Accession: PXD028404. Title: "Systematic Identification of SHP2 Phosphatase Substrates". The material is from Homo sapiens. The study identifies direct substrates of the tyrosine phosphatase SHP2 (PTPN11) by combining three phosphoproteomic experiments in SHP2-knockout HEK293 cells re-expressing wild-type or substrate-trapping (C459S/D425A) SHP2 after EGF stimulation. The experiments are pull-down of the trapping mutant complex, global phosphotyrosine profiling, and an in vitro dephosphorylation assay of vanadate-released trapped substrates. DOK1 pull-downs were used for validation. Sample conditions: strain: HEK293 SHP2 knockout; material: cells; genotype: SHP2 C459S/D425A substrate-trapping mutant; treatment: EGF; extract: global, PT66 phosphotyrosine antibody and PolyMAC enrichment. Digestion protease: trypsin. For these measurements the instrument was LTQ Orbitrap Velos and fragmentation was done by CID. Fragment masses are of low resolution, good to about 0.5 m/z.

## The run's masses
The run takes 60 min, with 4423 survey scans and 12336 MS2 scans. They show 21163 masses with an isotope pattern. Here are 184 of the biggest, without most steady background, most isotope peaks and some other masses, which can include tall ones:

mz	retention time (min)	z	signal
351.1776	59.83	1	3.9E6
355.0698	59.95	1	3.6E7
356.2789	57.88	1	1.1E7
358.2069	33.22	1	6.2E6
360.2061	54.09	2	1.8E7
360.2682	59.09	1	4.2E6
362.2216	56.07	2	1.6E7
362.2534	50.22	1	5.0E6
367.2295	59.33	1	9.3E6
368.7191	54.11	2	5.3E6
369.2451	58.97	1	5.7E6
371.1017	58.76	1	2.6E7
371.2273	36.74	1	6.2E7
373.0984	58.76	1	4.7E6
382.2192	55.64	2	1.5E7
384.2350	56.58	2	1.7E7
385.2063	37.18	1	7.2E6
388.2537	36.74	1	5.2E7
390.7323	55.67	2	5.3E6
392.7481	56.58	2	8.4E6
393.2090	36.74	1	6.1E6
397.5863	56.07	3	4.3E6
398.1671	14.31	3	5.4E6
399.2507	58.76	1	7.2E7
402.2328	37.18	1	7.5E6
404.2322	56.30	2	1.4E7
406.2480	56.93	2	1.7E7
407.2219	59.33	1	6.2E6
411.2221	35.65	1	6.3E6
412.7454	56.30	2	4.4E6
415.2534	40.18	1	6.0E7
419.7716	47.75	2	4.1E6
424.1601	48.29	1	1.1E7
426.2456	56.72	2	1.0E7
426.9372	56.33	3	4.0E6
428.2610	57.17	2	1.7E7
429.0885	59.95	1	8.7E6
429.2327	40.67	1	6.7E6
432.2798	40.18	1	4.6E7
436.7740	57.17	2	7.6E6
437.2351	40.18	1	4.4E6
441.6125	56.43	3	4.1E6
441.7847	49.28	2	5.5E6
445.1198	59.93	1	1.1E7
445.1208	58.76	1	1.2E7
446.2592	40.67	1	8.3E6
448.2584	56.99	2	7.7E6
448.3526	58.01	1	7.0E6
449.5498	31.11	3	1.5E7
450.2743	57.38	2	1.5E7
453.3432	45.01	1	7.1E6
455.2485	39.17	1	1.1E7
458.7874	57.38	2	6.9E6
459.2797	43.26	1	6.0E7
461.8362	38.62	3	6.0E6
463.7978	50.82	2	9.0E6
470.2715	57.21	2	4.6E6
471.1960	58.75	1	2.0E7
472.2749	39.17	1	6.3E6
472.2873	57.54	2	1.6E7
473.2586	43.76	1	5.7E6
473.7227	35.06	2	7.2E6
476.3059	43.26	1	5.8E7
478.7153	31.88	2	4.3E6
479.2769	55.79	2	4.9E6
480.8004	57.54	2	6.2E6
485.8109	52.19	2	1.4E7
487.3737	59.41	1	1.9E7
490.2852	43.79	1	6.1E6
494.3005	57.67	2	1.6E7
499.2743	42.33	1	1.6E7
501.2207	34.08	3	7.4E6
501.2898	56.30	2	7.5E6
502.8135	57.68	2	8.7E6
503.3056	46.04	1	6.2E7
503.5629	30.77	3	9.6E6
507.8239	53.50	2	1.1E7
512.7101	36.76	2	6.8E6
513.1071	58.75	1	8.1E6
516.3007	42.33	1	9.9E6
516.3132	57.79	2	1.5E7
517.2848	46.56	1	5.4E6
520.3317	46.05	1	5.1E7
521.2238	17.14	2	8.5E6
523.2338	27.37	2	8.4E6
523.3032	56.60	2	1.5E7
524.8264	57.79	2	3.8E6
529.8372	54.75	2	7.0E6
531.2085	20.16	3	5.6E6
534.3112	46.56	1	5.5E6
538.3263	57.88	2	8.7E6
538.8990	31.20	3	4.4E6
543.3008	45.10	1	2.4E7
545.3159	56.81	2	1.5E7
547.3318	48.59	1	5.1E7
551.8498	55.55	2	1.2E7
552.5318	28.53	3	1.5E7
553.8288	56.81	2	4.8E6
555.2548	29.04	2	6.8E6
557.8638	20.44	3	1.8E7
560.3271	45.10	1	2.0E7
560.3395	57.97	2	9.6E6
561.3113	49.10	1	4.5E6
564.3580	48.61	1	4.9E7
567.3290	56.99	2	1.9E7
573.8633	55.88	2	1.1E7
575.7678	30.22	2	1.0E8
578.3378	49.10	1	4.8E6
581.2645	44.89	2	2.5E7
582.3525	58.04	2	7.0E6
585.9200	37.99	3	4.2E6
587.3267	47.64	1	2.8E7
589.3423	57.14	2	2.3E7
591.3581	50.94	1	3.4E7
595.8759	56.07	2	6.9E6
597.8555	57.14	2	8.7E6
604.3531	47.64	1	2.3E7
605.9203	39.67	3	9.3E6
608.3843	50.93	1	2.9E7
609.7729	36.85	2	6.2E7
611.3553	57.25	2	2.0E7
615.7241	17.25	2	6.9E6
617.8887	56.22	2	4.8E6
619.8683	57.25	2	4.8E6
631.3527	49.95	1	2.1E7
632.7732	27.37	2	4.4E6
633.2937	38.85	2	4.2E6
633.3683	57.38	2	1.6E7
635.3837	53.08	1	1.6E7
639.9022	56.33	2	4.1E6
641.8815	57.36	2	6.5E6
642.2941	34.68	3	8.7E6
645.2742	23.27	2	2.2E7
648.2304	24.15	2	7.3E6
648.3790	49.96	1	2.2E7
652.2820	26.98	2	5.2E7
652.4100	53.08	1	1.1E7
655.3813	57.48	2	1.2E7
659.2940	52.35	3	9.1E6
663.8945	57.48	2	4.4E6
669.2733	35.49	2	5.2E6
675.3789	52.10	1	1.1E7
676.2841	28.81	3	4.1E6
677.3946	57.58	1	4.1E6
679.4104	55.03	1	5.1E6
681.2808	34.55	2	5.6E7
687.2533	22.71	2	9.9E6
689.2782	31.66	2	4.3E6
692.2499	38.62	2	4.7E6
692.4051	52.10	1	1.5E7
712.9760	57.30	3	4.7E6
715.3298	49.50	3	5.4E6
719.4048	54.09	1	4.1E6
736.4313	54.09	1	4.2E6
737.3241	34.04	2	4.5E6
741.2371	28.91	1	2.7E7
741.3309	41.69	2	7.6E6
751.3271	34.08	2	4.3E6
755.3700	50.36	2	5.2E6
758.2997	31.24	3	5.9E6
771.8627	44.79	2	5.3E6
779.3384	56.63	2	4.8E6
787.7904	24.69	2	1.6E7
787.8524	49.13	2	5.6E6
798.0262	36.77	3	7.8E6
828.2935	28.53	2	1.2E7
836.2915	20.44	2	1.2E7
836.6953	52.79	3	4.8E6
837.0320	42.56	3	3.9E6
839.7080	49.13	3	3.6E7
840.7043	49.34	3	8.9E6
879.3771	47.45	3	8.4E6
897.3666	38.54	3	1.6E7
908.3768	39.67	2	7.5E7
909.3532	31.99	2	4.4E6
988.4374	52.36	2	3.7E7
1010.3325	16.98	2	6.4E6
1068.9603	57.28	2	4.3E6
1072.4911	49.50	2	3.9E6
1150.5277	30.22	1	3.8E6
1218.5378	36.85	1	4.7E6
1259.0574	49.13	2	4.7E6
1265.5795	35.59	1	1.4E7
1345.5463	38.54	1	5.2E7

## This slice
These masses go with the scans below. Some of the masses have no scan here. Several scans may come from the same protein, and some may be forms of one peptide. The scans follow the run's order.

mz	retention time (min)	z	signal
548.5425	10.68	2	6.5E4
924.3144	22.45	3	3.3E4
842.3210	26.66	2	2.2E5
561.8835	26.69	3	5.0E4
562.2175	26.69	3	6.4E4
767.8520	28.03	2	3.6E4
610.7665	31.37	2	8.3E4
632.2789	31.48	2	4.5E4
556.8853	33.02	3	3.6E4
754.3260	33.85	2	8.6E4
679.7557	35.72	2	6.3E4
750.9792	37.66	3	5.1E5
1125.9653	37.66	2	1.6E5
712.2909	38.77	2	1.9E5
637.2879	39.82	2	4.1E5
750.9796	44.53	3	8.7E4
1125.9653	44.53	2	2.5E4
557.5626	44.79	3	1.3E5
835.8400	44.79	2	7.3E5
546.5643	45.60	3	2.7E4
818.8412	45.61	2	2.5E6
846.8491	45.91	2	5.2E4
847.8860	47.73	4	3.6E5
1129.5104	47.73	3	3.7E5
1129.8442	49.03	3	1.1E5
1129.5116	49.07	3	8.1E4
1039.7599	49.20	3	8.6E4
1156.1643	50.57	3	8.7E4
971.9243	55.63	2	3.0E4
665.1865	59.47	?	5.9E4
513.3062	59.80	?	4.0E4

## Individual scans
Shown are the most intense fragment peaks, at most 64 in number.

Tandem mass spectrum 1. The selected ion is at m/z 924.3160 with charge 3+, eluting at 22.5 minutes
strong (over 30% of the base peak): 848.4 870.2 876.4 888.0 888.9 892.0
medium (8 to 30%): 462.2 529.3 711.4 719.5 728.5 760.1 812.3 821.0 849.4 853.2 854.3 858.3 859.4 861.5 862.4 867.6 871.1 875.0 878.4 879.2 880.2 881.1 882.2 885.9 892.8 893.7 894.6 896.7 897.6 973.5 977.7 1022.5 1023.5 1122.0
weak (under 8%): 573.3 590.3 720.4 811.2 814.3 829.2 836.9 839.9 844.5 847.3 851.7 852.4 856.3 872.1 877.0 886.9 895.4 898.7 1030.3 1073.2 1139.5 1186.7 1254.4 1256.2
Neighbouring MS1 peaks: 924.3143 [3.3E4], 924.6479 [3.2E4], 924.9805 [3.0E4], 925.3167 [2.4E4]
Peptide candidates:
1) AQEAEAQS(ph)EDDDEDT(ph)EEEQGEEK | confident, 99%
Peaks accounted for: 462.2 (y4), 529.3 (b5), 573.3 (y5-NH3), 590.3 (y5), 711.4 (b7-NH3), 719.5 (y6), 728.5 (b7), 848.4 (y7), 849.4 (y7 isotope), 888.9 (b15-H2O 2+), 892.0 (p-H3PO4 3+), 973.5 (y16-H3PO4 2+), 1022.5 (y16 2+), 1073.2 (y18-H3PO4 2+), 1122.0 (y18 2+), 1139.5 (b10), 1186.7 (y19 2+), 1254.4 (b11)

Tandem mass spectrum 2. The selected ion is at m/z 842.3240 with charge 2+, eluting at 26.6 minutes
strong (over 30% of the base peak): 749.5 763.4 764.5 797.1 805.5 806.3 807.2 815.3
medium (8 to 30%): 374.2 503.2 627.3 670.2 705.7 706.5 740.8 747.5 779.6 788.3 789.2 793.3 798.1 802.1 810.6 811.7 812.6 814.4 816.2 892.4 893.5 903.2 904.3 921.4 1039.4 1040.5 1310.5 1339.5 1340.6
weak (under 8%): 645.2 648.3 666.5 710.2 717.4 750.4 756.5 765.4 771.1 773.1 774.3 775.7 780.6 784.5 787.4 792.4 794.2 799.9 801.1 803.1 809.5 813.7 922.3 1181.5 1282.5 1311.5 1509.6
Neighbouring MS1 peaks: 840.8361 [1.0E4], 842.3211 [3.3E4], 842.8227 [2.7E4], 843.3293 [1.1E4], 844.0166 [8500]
Peptide candidates:
1) GESAGY(ph)M(ox)EPYEAQR | confident, 99%
Peaks accounted for: 374.2 (y3), 503.2 (y4), 627.3 (b6-H2O), 645.2 (b6), 648.3 (y5-H2O), 666.5 (y5), 670.2 (y10 2+), 705.7 (y11 2+), 749.5 (y12 2+), 763.4 (y6), 764.5 (y6 isotope), 774.3 (b7-H2O), 792.4 (b7), 892.4 (y7), 903.2 (b8-H2O), 904.3 (b8-H2O isotope), 921.4 (b8), 922.3 (b8 isotope), 1039.4 (y8), 1040.5 (y8 isotope), 1181.5 (b10), 1282.5 (y9), 1310.5 (b11), 1311.5 (b11 isotope), 1339.5 (y10), 1340.6 (y10 isotope), 1509.6 (b13)

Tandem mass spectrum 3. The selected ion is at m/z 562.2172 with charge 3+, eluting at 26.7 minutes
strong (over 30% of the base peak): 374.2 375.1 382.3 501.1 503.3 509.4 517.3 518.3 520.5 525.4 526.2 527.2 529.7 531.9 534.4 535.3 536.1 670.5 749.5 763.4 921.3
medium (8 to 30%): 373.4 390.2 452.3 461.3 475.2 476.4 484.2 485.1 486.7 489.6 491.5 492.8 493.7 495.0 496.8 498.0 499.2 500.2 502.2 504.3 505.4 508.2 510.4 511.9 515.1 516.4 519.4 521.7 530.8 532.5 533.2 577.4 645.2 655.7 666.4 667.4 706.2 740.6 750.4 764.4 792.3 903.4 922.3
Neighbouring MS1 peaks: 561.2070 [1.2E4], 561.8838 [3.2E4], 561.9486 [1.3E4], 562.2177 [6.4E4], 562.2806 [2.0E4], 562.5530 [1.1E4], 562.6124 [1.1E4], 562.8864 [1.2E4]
Peptide candidates:
1) GESAGY(ph)M(ox)EPYEAQR with an M+1 precursor | fairly confident, 95%
Peaks accounted for: 374.2 (y3), 461.3 (b8 2+), 503.3 (y4), 504.3 (y4 isotope), 520.5 (y8 2+), 645.2 (b6), 655.7 (b11 2+), 666.4 (y5), 667.4 (y5 isotope), 670.5 (y10 2+), 749.5 (y12 2+), 763.4 (y6), 764.4 (y6 isotope), 792.3 (b7), 921.3 (b8), 922.3 (b8 isotope)

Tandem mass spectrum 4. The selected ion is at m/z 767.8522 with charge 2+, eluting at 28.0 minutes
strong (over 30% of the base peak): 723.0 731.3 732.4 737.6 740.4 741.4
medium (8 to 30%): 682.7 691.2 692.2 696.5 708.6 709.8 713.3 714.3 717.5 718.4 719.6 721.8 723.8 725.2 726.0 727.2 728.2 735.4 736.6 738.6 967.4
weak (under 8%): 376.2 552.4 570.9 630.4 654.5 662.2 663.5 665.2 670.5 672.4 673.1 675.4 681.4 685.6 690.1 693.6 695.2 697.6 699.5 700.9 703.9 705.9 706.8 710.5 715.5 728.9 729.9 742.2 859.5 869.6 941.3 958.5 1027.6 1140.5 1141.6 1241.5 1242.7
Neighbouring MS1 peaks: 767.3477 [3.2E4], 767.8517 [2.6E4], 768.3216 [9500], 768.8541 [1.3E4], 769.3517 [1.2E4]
Peptide candidates:
1) NRESY(ph)EVSLTQK with an M+1 precursor | tentative, 55%
2) NRES(ph)YEVSLTQK with an M+1 precursor | doubtful, 15%
The fragments leave the site open.
Fragments explained for the leading candidate: 376.2 (y3), 675.4 (y6), 710.5 (y11 2+), 713.3 (b5-NH3), 941.3 (b7-NH3), 958.5 (b7), 1140.5 (b9-H2O), 1241.5 (b10-H2O), 1242.7 (b10-H2O isotope)

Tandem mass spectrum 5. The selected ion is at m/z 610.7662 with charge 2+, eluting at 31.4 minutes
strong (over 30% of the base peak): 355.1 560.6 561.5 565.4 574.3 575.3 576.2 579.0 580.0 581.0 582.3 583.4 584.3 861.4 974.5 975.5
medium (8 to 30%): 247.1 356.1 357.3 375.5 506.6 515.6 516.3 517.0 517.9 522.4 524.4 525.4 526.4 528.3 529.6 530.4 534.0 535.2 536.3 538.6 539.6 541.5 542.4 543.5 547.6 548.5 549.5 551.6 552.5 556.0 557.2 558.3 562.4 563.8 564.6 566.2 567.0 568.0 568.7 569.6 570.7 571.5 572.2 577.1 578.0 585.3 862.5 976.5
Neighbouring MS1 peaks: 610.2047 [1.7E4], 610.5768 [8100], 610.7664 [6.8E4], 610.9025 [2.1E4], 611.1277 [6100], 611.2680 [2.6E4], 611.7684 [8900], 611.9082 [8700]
Peptide candidates:
1) VM(ox)IY(ph)QDEVK | fairly confident, 90%
Peaks accounted for: 247.1 (b2), 561.5 (y8 2+), 861.4 (y6), 862.5 (y6 isotope), 974.5 (y7), 975.5 (y7 isotope)

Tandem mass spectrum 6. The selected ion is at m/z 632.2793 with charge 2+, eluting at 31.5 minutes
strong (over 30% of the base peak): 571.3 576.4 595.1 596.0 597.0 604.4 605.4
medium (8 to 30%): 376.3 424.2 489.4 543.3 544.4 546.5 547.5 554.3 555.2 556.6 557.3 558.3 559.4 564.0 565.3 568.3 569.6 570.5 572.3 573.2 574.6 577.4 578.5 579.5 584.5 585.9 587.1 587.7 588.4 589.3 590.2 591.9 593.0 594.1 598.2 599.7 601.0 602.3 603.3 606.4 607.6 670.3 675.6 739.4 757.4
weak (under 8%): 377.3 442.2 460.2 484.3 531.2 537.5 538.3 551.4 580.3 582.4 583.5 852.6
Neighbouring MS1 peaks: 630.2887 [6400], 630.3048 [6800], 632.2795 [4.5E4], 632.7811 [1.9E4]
Peptide candidates:
1) ES(ph)YEVSLTQK | leaning, 80%
2) ESY(ph)EVSLTQK | doubtful, 15%
The fragments leave the site open.
Fragments explained for the leading candidate: 376.3 (y3), 377.3 (y3 isotope), 442.2 (b3-H2O), 460.2 (b3), 484.3 (y8 2+), 489.4 (y4), 571.3 (b4-H2O), 572.3 (b4-H2O isotope), 576.4 (y5), 577.4 (y5 isotope), 670.3 (b5-H2O), 675.6 (y6)

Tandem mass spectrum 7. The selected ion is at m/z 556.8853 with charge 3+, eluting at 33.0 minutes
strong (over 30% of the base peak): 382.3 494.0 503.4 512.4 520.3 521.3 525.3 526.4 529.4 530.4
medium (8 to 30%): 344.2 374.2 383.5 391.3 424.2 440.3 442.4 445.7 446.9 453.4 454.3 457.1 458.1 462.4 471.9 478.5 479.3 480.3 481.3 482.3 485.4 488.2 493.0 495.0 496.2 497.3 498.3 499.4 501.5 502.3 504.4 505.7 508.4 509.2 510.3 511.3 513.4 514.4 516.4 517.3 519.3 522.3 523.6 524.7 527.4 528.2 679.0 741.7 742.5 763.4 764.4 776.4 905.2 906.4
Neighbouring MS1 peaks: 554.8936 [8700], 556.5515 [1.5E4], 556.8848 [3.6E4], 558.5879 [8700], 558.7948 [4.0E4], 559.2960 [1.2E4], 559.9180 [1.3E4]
Peptide candidates:
1) GESAGY(ph)MEPYEAQR with an M+1 precursor | tentative, 55%
2) GES(ph)AGYMEPYEAQR with an M+1 precursor | doubtful, 5%
The fragments leave the site open.
Fragments explained for the leading candidate: 374.2 (y3), 382.3 (y6 2+), 453.4 (b8 2+), 503.4 (y4), 512.4 (y8 2+), 763.4 (y6), 764.4 (y6 isotope), 905.2 (b8), 906.4 (b8 isotope)

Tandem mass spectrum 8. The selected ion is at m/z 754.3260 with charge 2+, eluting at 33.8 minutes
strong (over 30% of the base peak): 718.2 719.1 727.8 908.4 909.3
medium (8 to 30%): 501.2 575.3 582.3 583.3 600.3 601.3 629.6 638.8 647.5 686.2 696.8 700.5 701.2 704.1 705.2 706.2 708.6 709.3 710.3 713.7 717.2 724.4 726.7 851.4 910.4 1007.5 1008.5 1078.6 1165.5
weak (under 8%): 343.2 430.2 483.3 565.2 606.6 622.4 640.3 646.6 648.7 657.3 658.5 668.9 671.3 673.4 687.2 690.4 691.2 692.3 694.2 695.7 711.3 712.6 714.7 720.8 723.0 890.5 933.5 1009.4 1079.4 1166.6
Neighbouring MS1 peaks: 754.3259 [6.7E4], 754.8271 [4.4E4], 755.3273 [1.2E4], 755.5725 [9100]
Peptide candidates:
1) VDQSAVGFEY(ph)QGK | confident, 99%
Peaks accounted for: 343.2 (b3), 430.2 (b4), 483.3 (b5-H2O), 501.2 (b5), 575.3 (y4), 582.3 (b6-H2O), 600.3 (b6), 601.3 (b6 isotope), 640.3 (b7-NH3), 647.5 (y11 2+), 657.3 (b7), 658.5 (b7 isotope), 851.4 (y6), 890.5 (y7-H2O), 908.4 (y7), 909.3 (y7 isotope), 933.5 (b9), 1007.5 (y8), 1008.5 (y8 isotope), 1078.6 (y9), 1165.5 (y10), 1166.6 (y10 isotope)

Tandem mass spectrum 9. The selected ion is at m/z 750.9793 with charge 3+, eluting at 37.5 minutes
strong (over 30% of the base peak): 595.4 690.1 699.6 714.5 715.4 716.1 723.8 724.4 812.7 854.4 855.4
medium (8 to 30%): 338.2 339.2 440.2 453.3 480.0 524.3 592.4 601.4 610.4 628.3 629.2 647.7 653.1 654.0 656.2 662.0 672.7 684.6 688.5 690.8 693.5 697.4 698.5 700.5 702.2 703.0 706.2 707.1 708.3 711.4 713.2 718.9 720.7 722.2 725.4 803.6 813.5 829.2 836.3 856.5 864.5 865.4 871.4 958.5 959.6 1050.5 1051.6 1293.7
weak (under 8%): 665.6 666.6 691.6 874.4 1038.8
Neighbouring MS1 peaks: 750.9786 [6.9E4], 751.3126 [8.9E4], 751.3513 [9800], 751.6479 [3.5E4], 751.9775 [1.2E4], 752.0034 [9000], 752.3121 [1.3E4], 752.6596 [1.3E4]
Peptide candidates:
1) GPVSGTEPEPVY(ph)SM(ox)EAADYR | fairly confident, 95%
Peaks accounted for: 338.2 (y2), 453.3 (y3), 524.3 (y4), 595.4 (y5), 601.4 (y9 2+), 610.4 (b7-H2O), 628.3 (b7), 629.2 (b7 isotope), 697.4 (a8), 699.6 (y11 2+), 724.4 (y6), 812.7 (y13 2+), 854.4 (b9), 855.4 (b9 isotope), 864.5 (b16 2+), 871.4 (y7), 958.5 (y8), 1038.8 (b19 2+), 1050.5 (b11), 1051.6 (b11 isotope), 1293.7 (b12)

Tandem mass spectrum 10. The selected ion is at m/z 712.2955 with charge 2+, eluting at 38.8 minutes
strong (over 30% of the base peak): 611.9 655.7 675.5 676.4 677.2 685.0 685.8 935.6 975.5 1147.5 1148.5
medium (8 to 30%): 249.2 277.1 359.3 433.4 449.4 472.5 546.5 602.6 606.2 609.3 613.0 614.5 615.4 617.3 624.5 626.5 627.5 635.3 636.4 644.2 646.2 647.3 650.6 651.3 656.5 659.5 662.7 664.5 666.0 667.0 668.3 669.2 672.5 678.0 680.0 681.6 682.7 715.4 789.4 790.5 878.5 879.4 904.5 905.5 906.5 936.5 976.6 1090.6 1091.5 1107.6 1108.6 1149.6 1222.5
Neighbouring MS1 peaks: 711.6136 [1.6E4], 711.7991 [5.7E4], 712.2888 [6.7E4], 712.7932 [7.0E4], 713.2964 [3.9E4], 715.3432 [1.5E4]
Peptide candidates:
1) LYGDADY(ph)LEER | confident, 99%
Peaks accounted for: 249.2 (a2), 277.1 (b2), 433.4 (y3), 449.4 (b4), 546.5 (y4), 617.3 (b6-H2O), 635.3 (b6), 655.7 (y10 2+), 789.4 (y5), 790.5 (y5 isotope), 878.5 (b7), 879.4 (b7 isotope), 904.5 (y6), 905.5 (y6 isotope), 975.5 (y7), 976.6 (y7 isotope), 1090.6 (y8), 1147.5 (y9), 1148.5 (y9 isotope)

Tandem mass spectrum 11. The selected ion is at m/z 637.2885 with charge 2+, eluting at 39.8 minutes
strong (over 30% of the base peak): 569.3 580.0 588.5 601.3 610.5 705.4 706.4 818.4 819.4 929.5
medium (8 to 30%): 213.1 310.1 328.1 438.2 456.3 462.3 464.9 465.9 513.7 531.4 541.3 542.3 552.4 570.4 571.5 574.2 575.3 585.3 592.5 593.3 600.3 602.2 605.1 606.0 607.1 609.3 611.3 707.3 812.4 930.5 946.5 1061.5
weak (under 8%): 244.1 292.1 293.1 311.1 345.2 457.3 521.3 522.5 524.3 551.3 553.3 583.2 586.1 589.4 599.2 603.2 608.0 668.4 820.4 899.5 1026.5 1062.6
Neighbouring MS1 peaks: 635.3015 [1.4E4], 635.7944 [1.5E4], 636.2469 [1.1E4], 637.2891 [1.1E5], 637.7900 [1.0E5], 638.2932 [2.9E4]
Peptide candidates:
1) DPDQLY(ph)TTLK | confident, 98%
Peaks accounted for: 213.1 (b2), 310.1 (b3-H2O), 328.1 (b3), 438.2 (b4-H2O), 456.3 (b4), 457.3 (b4 isotope), 462.3 (y4), 464.9 (y7-H2O 2+), 531.4 (y8 2+), 541.3 (a5), 551.3 (b5-H2O), 569.3 (b5), 580.0 (y9 2+), 705.4 (y5), 706.4 (y5 isotope), 812.4 (b6), 818.4 (y6), 819.4 (y6 isotope), 929.5 (y7-NH3), 930.5 (y7-NH3 isotope), 946.5 (y7), 1061.5 (y8), 1062.6 (y8 isotope)

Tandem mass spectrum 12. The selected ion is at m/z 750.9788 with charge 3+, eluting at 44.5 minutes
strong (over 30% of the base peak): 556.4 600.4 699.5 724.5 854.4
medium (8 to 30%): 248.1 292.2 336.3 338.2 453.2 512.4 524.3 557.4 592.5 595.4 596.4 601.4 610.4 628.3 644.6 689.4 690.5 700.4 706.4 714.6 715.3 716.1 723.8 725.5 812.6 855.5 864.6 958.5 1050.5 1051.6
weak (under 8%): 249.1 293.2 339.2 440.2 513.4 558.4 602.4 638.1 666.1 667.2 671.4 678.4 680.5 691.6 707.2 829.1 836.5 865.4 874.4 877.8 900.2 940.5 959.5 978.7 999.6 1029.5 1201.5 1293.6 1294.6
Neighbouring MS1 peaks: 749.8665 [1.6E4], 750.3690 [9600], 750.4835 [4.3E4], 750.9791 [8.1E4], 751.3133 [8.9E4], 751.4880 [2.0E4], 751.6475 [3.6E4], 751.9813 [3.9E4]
The same precursor as scan 9, but 7 min later. Recurring here: scan 9's y2, y3, y4, y5, y6, y8, y11 2+ and y13 2+.
Peptide candidates:
1) GPVSGTEPEPVY(ph)SM(ox)EAADYR | confident, 98%
Peaks accounted for: 338.2 (y2), 453.2 (y3), 524.3 (y4), 595.4 (y5), 600.4 (a7 or b17 3+), 610.4 (b7-H2O), 628.3 (b7), 699.5 (y11 2+), 706.4 (y6-H2O), 724.5 (y6), 812.6 (y13 2+), 829.1 (b15 2+), 836.5 (b9-H2O), 854.4 (b9), 855.5 (b9 isotope), 864.6 (b16 2+), 940.5 (y8-H2O), 958.5 (y8), 959.5 (y8 isotope), 999.6 (y17 2+), 1050.5 (b11), 1051.6 (b11 isotope), 1201.5 (y9), 1293.6 (b12), 1294.6 (b12 isotope)

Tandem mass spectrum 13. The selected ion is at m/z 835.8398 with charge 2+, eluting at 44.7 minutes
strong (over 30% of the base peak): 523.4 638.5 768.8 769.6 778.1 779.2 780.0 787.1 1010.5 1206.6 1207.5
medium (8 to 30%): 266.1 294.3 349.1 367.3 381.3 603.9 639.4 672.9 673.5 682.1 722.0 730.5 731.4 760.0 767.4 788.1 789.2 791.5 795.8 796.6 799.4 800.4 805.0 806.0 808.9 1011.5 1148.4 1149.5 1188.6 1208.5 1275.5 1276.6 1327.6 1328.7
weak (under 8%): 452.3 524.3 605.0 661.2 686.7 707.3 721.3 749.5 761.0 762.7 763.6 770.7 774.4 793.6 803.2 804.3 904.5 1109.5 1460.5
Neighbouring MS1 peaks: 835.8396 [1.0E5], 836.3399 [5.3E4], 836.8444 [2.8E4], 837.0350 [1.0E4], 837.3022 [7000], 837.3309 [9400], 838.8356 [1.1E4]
Peptide candidates:
1) LPSS(ph)PVY(ph)EDAASFK | fairly confident, 85%
2) LPS(ph)SPVY(ph)EDAASFK | doubtful, 15%
The fragments leave the site open.
Fragments explained for the leading candidate: 294.3 (y2), 367.3 (b4-H3PO4), 381.3 (y3), 452.3 (y4), 523.4 (y5), 524.3 (y5 isotope), 603.9 (y10 2+), 638.5 (y6 or y11-H3PO4 2+), 661.2 (b6), 682.1 (y12-H3PO4 2+), 722.0 (y12-H2O 2+), 730.5 (y13-H3PO4 2+), 749.5 (y7-H2O), 767.4 (y7), 787.1 (p-H3PO4 2+), 904.5 (b7), 1010.5 (y8), 1011.5 (y8 isotope), 1109.5 (y9), 1148.4 (b9), 1149.5 (b9 isotope), 1188.6 (y10-H2O), 1206.6 (y10), 1207.5 (y10 isotope), 1275.5 (y11-H3PO4), 1276.6 (y11-H3PO4 isotope), 1460.5 (y12)

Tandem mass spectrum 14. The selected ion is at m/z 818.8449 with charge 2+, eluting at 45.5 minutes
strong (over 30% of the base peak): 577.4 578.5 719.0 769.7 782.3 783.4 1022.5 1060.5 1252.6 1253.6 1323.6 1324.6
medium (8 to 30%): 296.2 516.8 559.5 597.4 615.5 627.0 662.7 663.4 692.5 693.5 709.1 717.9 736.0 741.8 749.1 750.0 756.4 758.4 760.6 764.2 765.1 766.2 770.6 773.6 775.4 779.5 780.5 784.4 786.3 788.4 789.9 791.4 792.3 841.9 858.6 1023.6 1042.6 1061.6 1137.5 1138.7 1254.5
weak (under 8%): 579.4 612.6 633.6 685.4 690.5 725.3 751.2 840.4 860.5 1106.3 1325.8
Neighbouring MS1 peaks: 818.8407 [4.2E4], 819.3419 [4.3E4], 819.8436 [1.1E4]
Peptide candidates:
1) VTIADDY(ph)SDPFDAK | confident, 99%
Peaks accounted for: 296.2 (b3-H2O), 577.4 (y5), 578.5 (y5 isotope), 597.4 (b6-H2O), 615.5 (b6), 627.0 (y10 2+), 692.5 (y6), 693.5 (y6 isotope), 719.0 (y12 2+), 769.7 (y13 2+), 779.5 (y7), 780.5 (y7 isotope), 840.4 (b7-H2O), 1022.5 (y8), 1023.6 (y8 isotope), 1042.6 (b9-H2O), 1060.5 (b9), 1061.6 (b9 isotope), 1137.5 (y9), 1138.7 (y9 isotope), 1252.6 (y10), 1253.6 (y10 isotope), 1323.6 (y11), 1324.6 (y11 isotope)

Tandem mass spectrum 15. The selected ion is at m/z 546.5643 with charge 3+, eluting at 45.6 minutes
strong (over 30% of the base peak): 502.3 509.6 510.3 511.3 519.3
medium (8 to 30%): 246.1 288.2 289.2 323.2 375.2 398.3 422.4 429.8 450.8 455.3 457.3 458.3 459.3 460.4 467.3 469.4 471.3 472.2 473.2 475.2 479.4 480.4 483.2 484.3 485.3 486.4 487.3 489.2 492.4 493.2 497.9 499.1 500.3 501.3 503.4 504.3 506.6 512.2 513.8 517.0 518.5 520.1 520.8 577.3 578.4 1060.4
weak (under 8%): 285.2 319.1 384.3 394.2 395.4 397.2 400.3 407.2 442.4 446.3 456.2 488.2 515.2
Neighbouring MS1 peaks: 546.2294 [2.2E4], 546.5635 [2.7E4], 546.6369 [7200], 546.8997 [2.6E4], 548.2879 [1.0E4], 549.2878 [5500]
Peptide candidates:
1) VTIADDY(ph)SDPFDAK with an M+1 precursor | tentative, 40%
Peaks accounted for: 289.2 (y5 2+), 429.8 (b7 2+), 480.4 (y4), 500.3 (b5), 511.3 (y8 2+), 577.3 (y5), 578.4 (y5 isotope), 1060.4 (b9)

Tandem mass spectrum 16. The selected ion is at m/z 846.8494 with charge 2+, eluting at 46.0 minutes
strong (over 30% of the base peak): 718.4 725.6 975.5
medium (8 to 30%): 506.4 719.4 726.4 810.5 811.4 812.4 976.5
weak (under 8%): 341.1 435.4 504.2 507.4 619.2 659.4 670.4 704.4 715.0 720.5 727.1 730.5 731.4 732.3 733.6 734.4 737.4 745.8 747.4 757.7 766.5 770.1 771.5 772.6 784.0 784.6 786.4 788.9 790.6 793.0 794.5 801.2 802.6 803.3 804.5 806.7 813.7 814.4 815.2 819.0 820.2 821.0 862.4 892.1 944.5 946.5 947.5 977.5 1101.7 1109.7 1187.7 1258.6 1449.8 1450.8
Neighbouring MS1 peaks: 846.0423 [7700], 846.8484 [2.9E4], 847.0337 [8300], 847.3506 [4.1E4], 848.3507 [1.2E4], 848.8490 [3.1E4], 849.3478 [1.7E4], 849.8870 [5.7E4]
Peptide candidates:
1) DQPY(ph)YDIPDAPYR | tentative, 55%
2) DQPYY(ph)DIPDAPYR | tentative, 45%
The fragments leave the site open.
Fragments explained for the leading candidate: 435.4 (y3), 506.4 (y4), 507.4 (y4 isotope), 718.4 (y6), 719.4 (y6 isotope), 725.6 (y11 2+), 730.5 (b5-NH3), 747.4 (b5), 862.4 (b6), 946.5 (y8), 975.5 (b7), 976.5 (b7 isotope), 1109.7 (y9), 1187.7 (b9), 1258.6 (b10), 1449.8 (y11), 1450.8 (y11 isotope)

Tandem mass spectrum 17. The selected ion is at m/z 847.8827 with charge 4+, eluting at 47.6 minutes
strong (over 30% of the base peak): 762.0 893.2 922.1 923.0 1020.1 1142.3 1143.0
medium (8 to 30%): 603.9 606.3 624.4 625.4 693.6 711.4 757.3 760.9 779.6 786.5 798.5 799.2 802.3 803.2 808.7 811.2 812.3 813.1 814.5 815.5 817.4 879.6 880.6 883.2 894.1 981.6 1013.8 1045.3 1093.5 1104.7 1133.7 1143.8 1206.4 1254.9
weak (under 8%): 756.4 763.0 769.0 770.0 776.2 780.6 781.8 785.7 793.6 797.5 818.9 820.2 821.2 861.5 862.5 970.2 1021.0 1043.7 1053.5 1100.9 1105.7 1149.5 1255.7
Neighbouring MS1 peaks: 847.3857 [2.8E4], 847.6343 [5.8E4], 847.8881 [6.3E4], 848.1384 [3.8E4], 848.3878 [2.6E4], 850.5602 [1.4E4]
Peptide candidates:
1) TQTPPVSPAPQPTEERLPSS(ph)PVY(ph)EDAASFK with an M+2 precursor | doubtful, 35%
2) TQTPPVSPAPQPTEERLPSS(ph)PVYEDAAS(ph)FK with an M+2 precursor | doubtful, 20%
3) TQTPPVSPAPQPTEERLPS(ph)SPVY(ph)EDAASFK with an M+2 precursor | doubtful, 10%
4) TQTPPVSPAPQPTEERLPS(ph)SPVYEDAAS(ph)FK with an M+2 precursor | doubtful, 5%
The fragments leave the site open.
Fragments explained for the leading candidate: 603.9 (y10 2+ or y15-H2O 3+), 606.3 (b6-H2O), 624.4 (b6), 625.4 (b6 isotope), 711.4 (b7), 762.0 (y19 3+), 779.6 (y13 2+), 861.5 (b9-H2O), 879.6 (b9), 880.6 (b9 isotope), 893.2 (y23 3+), 922.1 (y24 3+), 1093.5 (y18 2+), 1104.7 (b11), 1105.7 (b11 isotope), 1142.3 (y19 2+), 1206.4 (y20 2+ or y10), 1254.9 (y21 2+)

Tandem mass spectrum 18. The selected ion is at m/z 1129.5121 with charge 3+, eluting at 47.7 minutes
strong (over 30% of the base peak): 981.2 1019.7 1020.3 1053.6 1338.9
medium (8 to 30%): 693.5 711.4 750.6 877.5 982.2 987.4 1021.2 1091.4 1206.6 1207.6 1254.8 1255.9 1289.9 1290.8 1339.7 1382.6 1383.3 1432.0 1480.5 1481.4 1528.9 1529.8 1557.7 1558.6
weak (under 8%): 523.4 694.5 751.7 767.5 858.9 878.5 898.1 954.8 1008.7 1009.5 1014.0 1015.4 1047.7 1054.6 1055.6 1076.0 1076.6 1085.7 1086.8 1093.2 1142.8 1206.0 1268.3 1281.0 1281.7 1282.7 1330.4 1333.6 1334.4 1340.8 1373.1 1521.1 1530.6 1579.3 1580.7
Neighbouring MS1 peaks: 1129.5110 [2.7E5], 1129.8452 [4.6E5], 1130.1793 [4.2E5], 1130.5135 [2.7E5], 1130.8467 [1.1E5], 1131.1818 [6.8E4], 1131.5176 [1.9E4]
Against scan 13, the neutral mass is about 1715.85 Da heavier. Shared peaks include scan 13's y5, y7 and y10.
Peptide candidates:
1) TQTPPVSPAPQPTEERLPSS(ph)PVY(ph)EDAASFK | leaning, 70%
2) TQTPPVSPAPQPTEERLPS(ph)SPVY(ph)EDAASFK | doubtful, 15%
3) TQTPPVSPAPQPTEERLPS(ph)S(ph)PVYEDAASFK | doubtful, 5%
The fragments leave the site open.
Fragments explained for the leading candidate: 523.4 (y5), 693.5 (b7-H2O), 711.4 (b7), 767.5 (y7), 987.4 (y26 3+), 1019.7 (y27 3+), 1053.6 (y28 3+), 1091.4 (b20 2+ or y9-H2O), 1093.2 (y19-H3PO4 2+), 1206.6 (y10), 1254.8 (y21 2+), 1289.9 (y23-H3PO4 2+ or y22 2+), 1338.9 (y23 2+), 1432.0 (y25 2+ or b14), 1480.5 (y26 2+), 1528.9 (y27 2+), 1557.7 (y13), 1558.6 (y13 isotope), 1579.3 (y28 2+)

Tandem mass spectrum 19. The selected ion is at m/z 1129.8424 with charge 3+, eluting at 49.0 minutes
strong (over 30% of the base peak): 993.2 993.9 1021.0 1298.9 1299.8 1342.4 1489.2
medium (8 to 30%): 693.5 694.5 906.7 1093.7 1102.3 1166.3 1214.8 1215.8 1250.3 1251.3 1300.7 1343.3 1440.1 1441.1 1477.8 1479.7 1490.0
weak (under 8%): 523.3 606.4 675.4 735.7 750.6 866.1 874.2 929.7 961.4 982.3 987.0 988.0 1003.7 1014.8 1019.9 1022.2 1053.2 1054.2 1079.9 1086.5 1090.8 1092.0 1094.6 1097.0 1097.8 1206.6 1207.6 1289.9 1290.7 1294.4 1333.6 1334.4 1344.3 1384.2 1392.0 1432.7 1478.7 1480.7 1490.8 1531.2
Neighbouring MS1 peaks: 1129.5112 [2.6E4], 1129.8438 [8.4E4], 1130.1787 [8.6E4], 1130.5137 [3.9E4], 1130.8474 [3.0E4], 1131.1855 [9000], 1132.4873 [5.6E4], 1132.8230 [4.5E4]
Peptide candidates:
1) TQT(ph)PPVSPAPQPTEERLPSSPVY(ph)EDAASFK with an M+1 precursor | tentative, 55%
2) T(ph)QTPPVSPAPQPTEERLPSSPVY(ph)EDAASFK with an M+1 precursor | tentative, 40%
The fragments leave the site open.
Fragments explained for the leading candidate: 523.3 (y5), 606.4 (b6-H3PO4), 693.5 (b7-H3PO4), 906.7 (b17-H3PO4 2+), 993.2 (y27 3+), 1086.5 (b11-H3PO4), 1102.3 (y19 2+), 1166.3 (y20 2+), 1206.6 (y10), 1207.6 (y10 isotope), 1214.8 (y21 2+), 1250.3 (y22 2+), 1298.9 (y23 2+), 1342.4 (y24 2+), 1432.7 (b25 2+), 1440.1 (y26 2+), 1477.8 (y13), 1478.7 (y13 isotope), 1479.7 (y27-H2O 2+), 1489.2 (y27 2+)

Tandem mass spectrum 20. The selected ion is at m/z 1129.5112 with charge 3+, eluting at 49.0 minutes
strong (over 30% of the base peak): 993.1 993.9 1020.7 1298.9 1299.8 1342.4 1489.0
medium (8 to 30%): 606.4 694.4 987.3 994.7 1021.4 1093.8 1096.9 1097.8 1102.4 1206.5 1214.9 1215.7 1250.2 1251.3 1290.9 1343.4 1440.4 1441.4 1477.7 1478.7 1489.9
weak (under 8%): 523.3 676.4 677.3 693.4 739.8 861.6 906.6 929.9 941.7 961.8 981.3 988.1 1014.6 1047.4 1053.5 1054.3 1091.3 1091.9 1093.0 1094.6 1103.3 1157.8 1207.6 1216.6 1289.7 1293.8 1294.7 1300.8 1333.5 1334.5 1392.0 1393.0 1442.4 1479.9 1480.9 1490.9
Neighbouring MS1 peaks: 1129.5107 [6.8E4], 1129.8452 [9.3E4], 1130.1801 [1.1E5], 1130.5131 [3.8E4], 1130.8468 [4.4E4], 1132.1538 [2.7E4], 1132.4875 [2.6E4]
Peptide candidates:
1) TQT(ph)PPVSPAPQPTEERLPSSPVY(ph)EDAASFK | tentative, 55%
2) T(ph)QTPPVSPAPQPTEERLPSSPVY(ph)EDAASFK | doubtful, 25%
The fragments leave the site open.
Fragments explained for the leading candidate: 523.3 (y5), 606.4 (b6-H3PO4), 693.4 (b7-H3PO4), 861.6 (b9-H3PO4), 906.6 (b17-H3PO4 2+), 993.1 (y27 3+), 1020.7 (y28-H3PO4 3+), 1096.9 (p-H3PO4 3+), 1102.4 (y19 2+), 1206.5 (y10), 1207.6 (y10 isotope), 1214.9 (y21 2+), 1250.2 (y22 2+), 1298.9 (y23 2+), 1342.4 (y24 2+), 1440.4 (y26 2+), 1477.7 (y13), 1478.7 (y13 isotope), 1489.0 (y27 2+)

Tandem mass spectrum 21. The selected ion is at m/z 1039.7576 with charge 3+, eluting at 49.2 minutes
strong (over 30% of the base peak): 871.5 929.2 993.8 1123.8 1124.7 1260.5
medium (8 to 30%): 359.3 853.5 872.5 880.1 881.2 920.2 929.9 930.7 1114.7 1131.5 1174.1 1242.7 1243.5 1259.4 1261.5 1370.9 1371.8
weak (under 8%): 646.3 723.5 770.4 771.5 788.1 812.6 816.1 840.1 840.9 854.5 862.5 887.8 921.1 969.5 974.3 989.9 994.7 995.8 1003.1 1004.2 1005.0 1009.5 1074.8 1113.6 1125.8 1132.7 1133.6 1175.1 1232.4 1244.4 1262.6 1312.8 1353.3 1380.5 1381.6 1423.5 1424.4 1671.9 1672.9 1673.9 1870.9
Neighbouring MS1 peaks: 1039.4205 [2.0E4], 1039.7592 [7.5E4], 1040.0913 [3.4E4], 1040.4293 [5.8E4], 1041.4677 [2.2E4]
Peptide candidates:
1) GIQLY(ph)DTPYEPEGQ(deam)SVDS(ph)DSESTVSPR | leaning, 80%
Peaks accounted for: 359.3 (y3), 646.3 (y6), 723.5 (y13 2+), 770.4 (b6), 788.1 (y14 2+), 853.5 (b7-H2O), 862.5 (y8), 871.5 (b7 or b15-H2O 2+), 929.2 (y17 2+), 993.8 (y18 2+), 1113.6 (b9-H2O), 1123.8 (y20 2+), 1131.5 (b9), 1132.7 (b9 isotope), 1242.7 (b10-H2O or y11-NH3), 1259.4 (y11), 1260.5 (b10), 1261.5 (b10 isotope), 1370.9 (b24-H2O 2+)

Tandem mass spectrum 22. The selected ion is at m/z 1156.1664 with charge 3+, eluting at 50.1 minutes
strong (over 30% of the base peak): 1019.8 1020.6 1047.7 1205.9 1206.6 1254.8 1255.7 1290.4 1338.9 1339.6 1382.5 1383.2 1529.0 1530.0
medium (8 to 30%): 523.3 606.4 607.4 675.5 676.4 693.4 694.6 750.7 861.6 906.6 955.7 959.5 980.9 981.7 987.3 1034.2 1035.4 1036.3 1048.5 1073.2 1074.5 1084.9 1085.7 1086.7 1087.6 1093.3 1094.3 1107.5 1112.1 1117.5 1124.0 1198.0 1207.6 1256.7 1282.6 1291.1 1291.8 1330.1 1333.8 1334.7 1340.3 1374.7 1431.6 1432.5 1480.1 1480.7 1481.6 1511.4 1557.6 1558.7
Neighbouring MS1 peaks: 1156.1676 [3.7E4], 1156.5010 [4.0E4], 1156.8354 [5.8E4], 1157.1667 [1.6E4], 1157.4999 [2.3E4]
Peptide candidates:
1) TQT(ph)PPVSPAPQPTEERLPSS(ph)PVY(ph)EDAASFK | doubtful, 25%
2) TQT(ph)PPVSPAPQPTEERLPSS(ph)PVYEDAAS(ph)FK | doubtful, 10%
3) T(ph)QTPPVSPAPQPTEERLPSS(ph)PVY(ph)EDAASFK | doubtful, 10%
4) TQTPPVS(ph)PAPQPTEERLPSS(ph)PVY(ph)EDAASFK | doubtful, 10%
The fragments leave the site open.
Fragments explained for the leading candidate: 523.3 (y5), 606.4 (b6-H3PO4), 693.4 (b7-H3PO4), 861.6 (b9-H3PO4), 906.6 (b17-H3PO4 2+), 955.7 (b17 2+), 959.5 (b9), 1019.8 (y27 3+), 1047.7 (b19 2+), 1086.7 (b11-H3PO4), 1087.6 (b11-H3PO4 isotope), 1093.3 (y18 2+ or y19-H3PO4 2+), 1124.0 (p-H3PO4 3+), 1205.9 (y20 2+ or y21-H3PO4 2+), 1206.6 (y10), 1207.6 (y10 isotope), 1254.8 (y21 2+), 1290.4 (y22 2+), 1338.9 (y23 2+), 1382.5 (y24 2+ or b13), 1431.6 (y25 2+ or y26-H3PO4 2+), 1480.1 (y26 2+ or y27-H3PO4 2+), 1529.0 (y27 2+), 1557.6 (y13), 1558.7 (y13 isotope)

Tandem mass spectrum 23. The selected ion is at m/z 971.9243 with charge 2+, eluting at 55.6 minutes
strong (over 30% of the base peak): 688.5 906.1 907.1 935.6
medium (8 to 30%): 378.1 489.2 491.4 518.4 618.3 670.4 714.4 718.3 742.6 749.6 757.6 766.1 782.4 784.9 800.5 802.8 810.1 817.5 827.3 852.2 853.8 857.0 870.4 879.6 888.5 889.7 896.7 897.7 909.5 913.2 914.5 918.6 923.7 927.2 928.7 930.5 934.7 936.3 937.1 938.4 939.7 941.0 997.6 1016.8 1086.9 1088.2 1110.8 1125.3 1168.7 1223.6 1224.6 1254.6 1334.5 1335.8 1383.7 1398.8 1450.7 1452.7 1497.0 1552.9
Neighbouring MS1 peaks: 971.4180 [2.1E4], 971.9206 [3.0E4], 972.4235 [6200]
Peptide candidates:
1) ITVNGDS(ph)SAEAEELANEI with an M+1 precursor | tentative, 40%
2) ITVNGDSS(ph)AEAEELANEI with an M+1 precursor | doubtful, 30%
3) IT(ph)VNGDSSAEAEELANEI with an M+1 precursor | doubtful, 15%
The fragments leave the site open.
Fragments explained for the leading candidate: 670.4 (y6-H2O), 688.5 (y6), 800.5 (y7-NH3), 817.5 (y7), 870.4 (y8-H2O), 888.5 (y8), 889.7 (y8 isotope), 1254.6 (b12), 1383.7 (b13), 1398.8 (b14-H3PO4)

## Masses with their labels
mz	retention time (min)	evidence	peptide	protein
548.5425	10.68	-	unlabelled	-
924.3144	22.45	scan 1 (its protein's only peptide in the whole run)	AQEAEAQS(ph)EDDDEDT(ph)EEEQGEEK	NOM1 (rests on one peptide)
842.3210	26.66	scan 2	GESAGY(ph)M(ox)EPYEAQR	SHB
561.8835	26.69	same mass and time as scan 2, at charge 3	GESAGY(ph)M(ox)EPYEAQR	SHB
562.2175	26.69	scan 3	GESAGY(ph)M(ox)EPYEAQR with an M+1 precursor	SHB
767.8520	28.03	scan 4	NRESY(ph)EVSLTQK with an M+1 precursor (uncertain)	OCIAD1, if the peptide is right
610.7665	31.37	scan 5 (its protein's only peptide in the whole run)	VM(ox)IY(ph)QDEVK	CAVIN1 (rests on one peptide)
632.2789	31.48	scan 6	ES(ph)YEVSLTQK (site uncertain)	OCIAD1
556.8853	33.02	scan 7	GESAGY(ph)MEPYEAQR with an M+1 precursor (uncertain)	SHB, if the peptide is right
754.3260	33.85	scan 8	VDQSAVGFEY(ph)QGK	CTTN
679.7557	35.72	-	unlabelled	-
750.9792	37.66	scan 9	GPVSGTEPEPVY(ph)SM(ox)EAADYR	CTTN
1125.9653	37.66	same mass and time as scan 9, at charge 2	GPVSGTEPEPVY(ph)SM(ox)EAADYR	CTTN
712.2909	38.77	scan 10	LYGDADY(ph)LEER	CTPS1
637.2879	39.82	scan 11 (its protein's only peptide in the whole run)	DPDQLY(ph)TTLK	KAT2A (rests on one peptide)
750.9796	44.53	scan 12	GPVSGTEPEPVY(ph)SM(ox)EAADYR	CTTN
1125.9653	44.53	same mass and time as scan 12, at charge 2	GPVSGTEPEPVY(ph)SM(ox)EAADYR	CTTN
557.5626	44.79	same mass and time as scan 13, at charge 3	LPSS(ph)PVY(ph)EDAASFK (site uncertain)	CTTN
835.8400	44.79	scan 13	LPSS(ph)PVY(ph)EDAASFK (site uncertain)	CTTN
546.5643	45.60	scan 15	VTIADDY(ph)SDPFDAK with an M+1 precursor (only a guess)	SHB, if the peptide is right
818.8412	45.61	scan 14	VTIADDY(ph)SDPFDAK	SHB
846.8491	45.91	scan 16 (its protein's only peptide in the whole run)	DQPY(ph)YDIPDAPYR (site uncertain)	PI4KA (rests on one peptide)
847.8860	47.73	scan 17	TQTPPVSPAPQPTEERLPSS(ph)PVY(ph)EDAASFK with an M+2 precursor (only a guess)	CTTN, if the peptide is right
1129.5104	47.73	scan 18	TQTPPVSPAPQPTEERLPSS(ph)PVY(ph)EDAASFK (site uncertain)	CTTN
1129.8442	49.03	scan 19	TQT(ph)PPVSPAPQPTEERLPSSPVY(ph)EDAASFK with an M+1 precursor (site uncertain)	CTTN
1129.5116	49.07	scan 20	TQT(ph)PPVSPAPQPTEERLPSSPVY(ph)EDAASFK (site uncertain)	CTTN
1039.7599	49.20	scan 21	GIQLY(ph)DTPYEPEGQ(deam)SVDS(ph)DSESTVSPR (uncertain)	SHB, if the peptide is right
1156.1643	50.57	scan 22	TQT(ph)PPVSPAPQPTEERLPSS(ph)PVY(ph)EDAASFK (only a guess)	CTTN, if the peptide is right
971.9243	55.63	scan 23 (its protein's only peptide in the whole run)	ITVNGDS(ph)SAEAEELANEI with an M+1 precursor (site uncertain)	NAA15 (rests on one peptide)
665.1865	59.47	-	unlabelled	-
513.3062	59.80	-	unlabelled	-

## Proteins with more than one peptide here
- Scans 2, 3 and 14: 2 peptides of SH2 domain-containing adapter protein B (SHB, Q15464). These scans cover residues 240-253 and 263-276 of its 509 residues. Scans 7, 15 and 21 may belong here too.
- Scans 8, 9, 12, 13, 18, 19 and 20: 4 peptides of Src substrate cortactin (CTTN, Q14247). These scans cover residues 132-144, 399-428 and 435-454 of its 550 residues. Scans 17 and 22 may belong here too.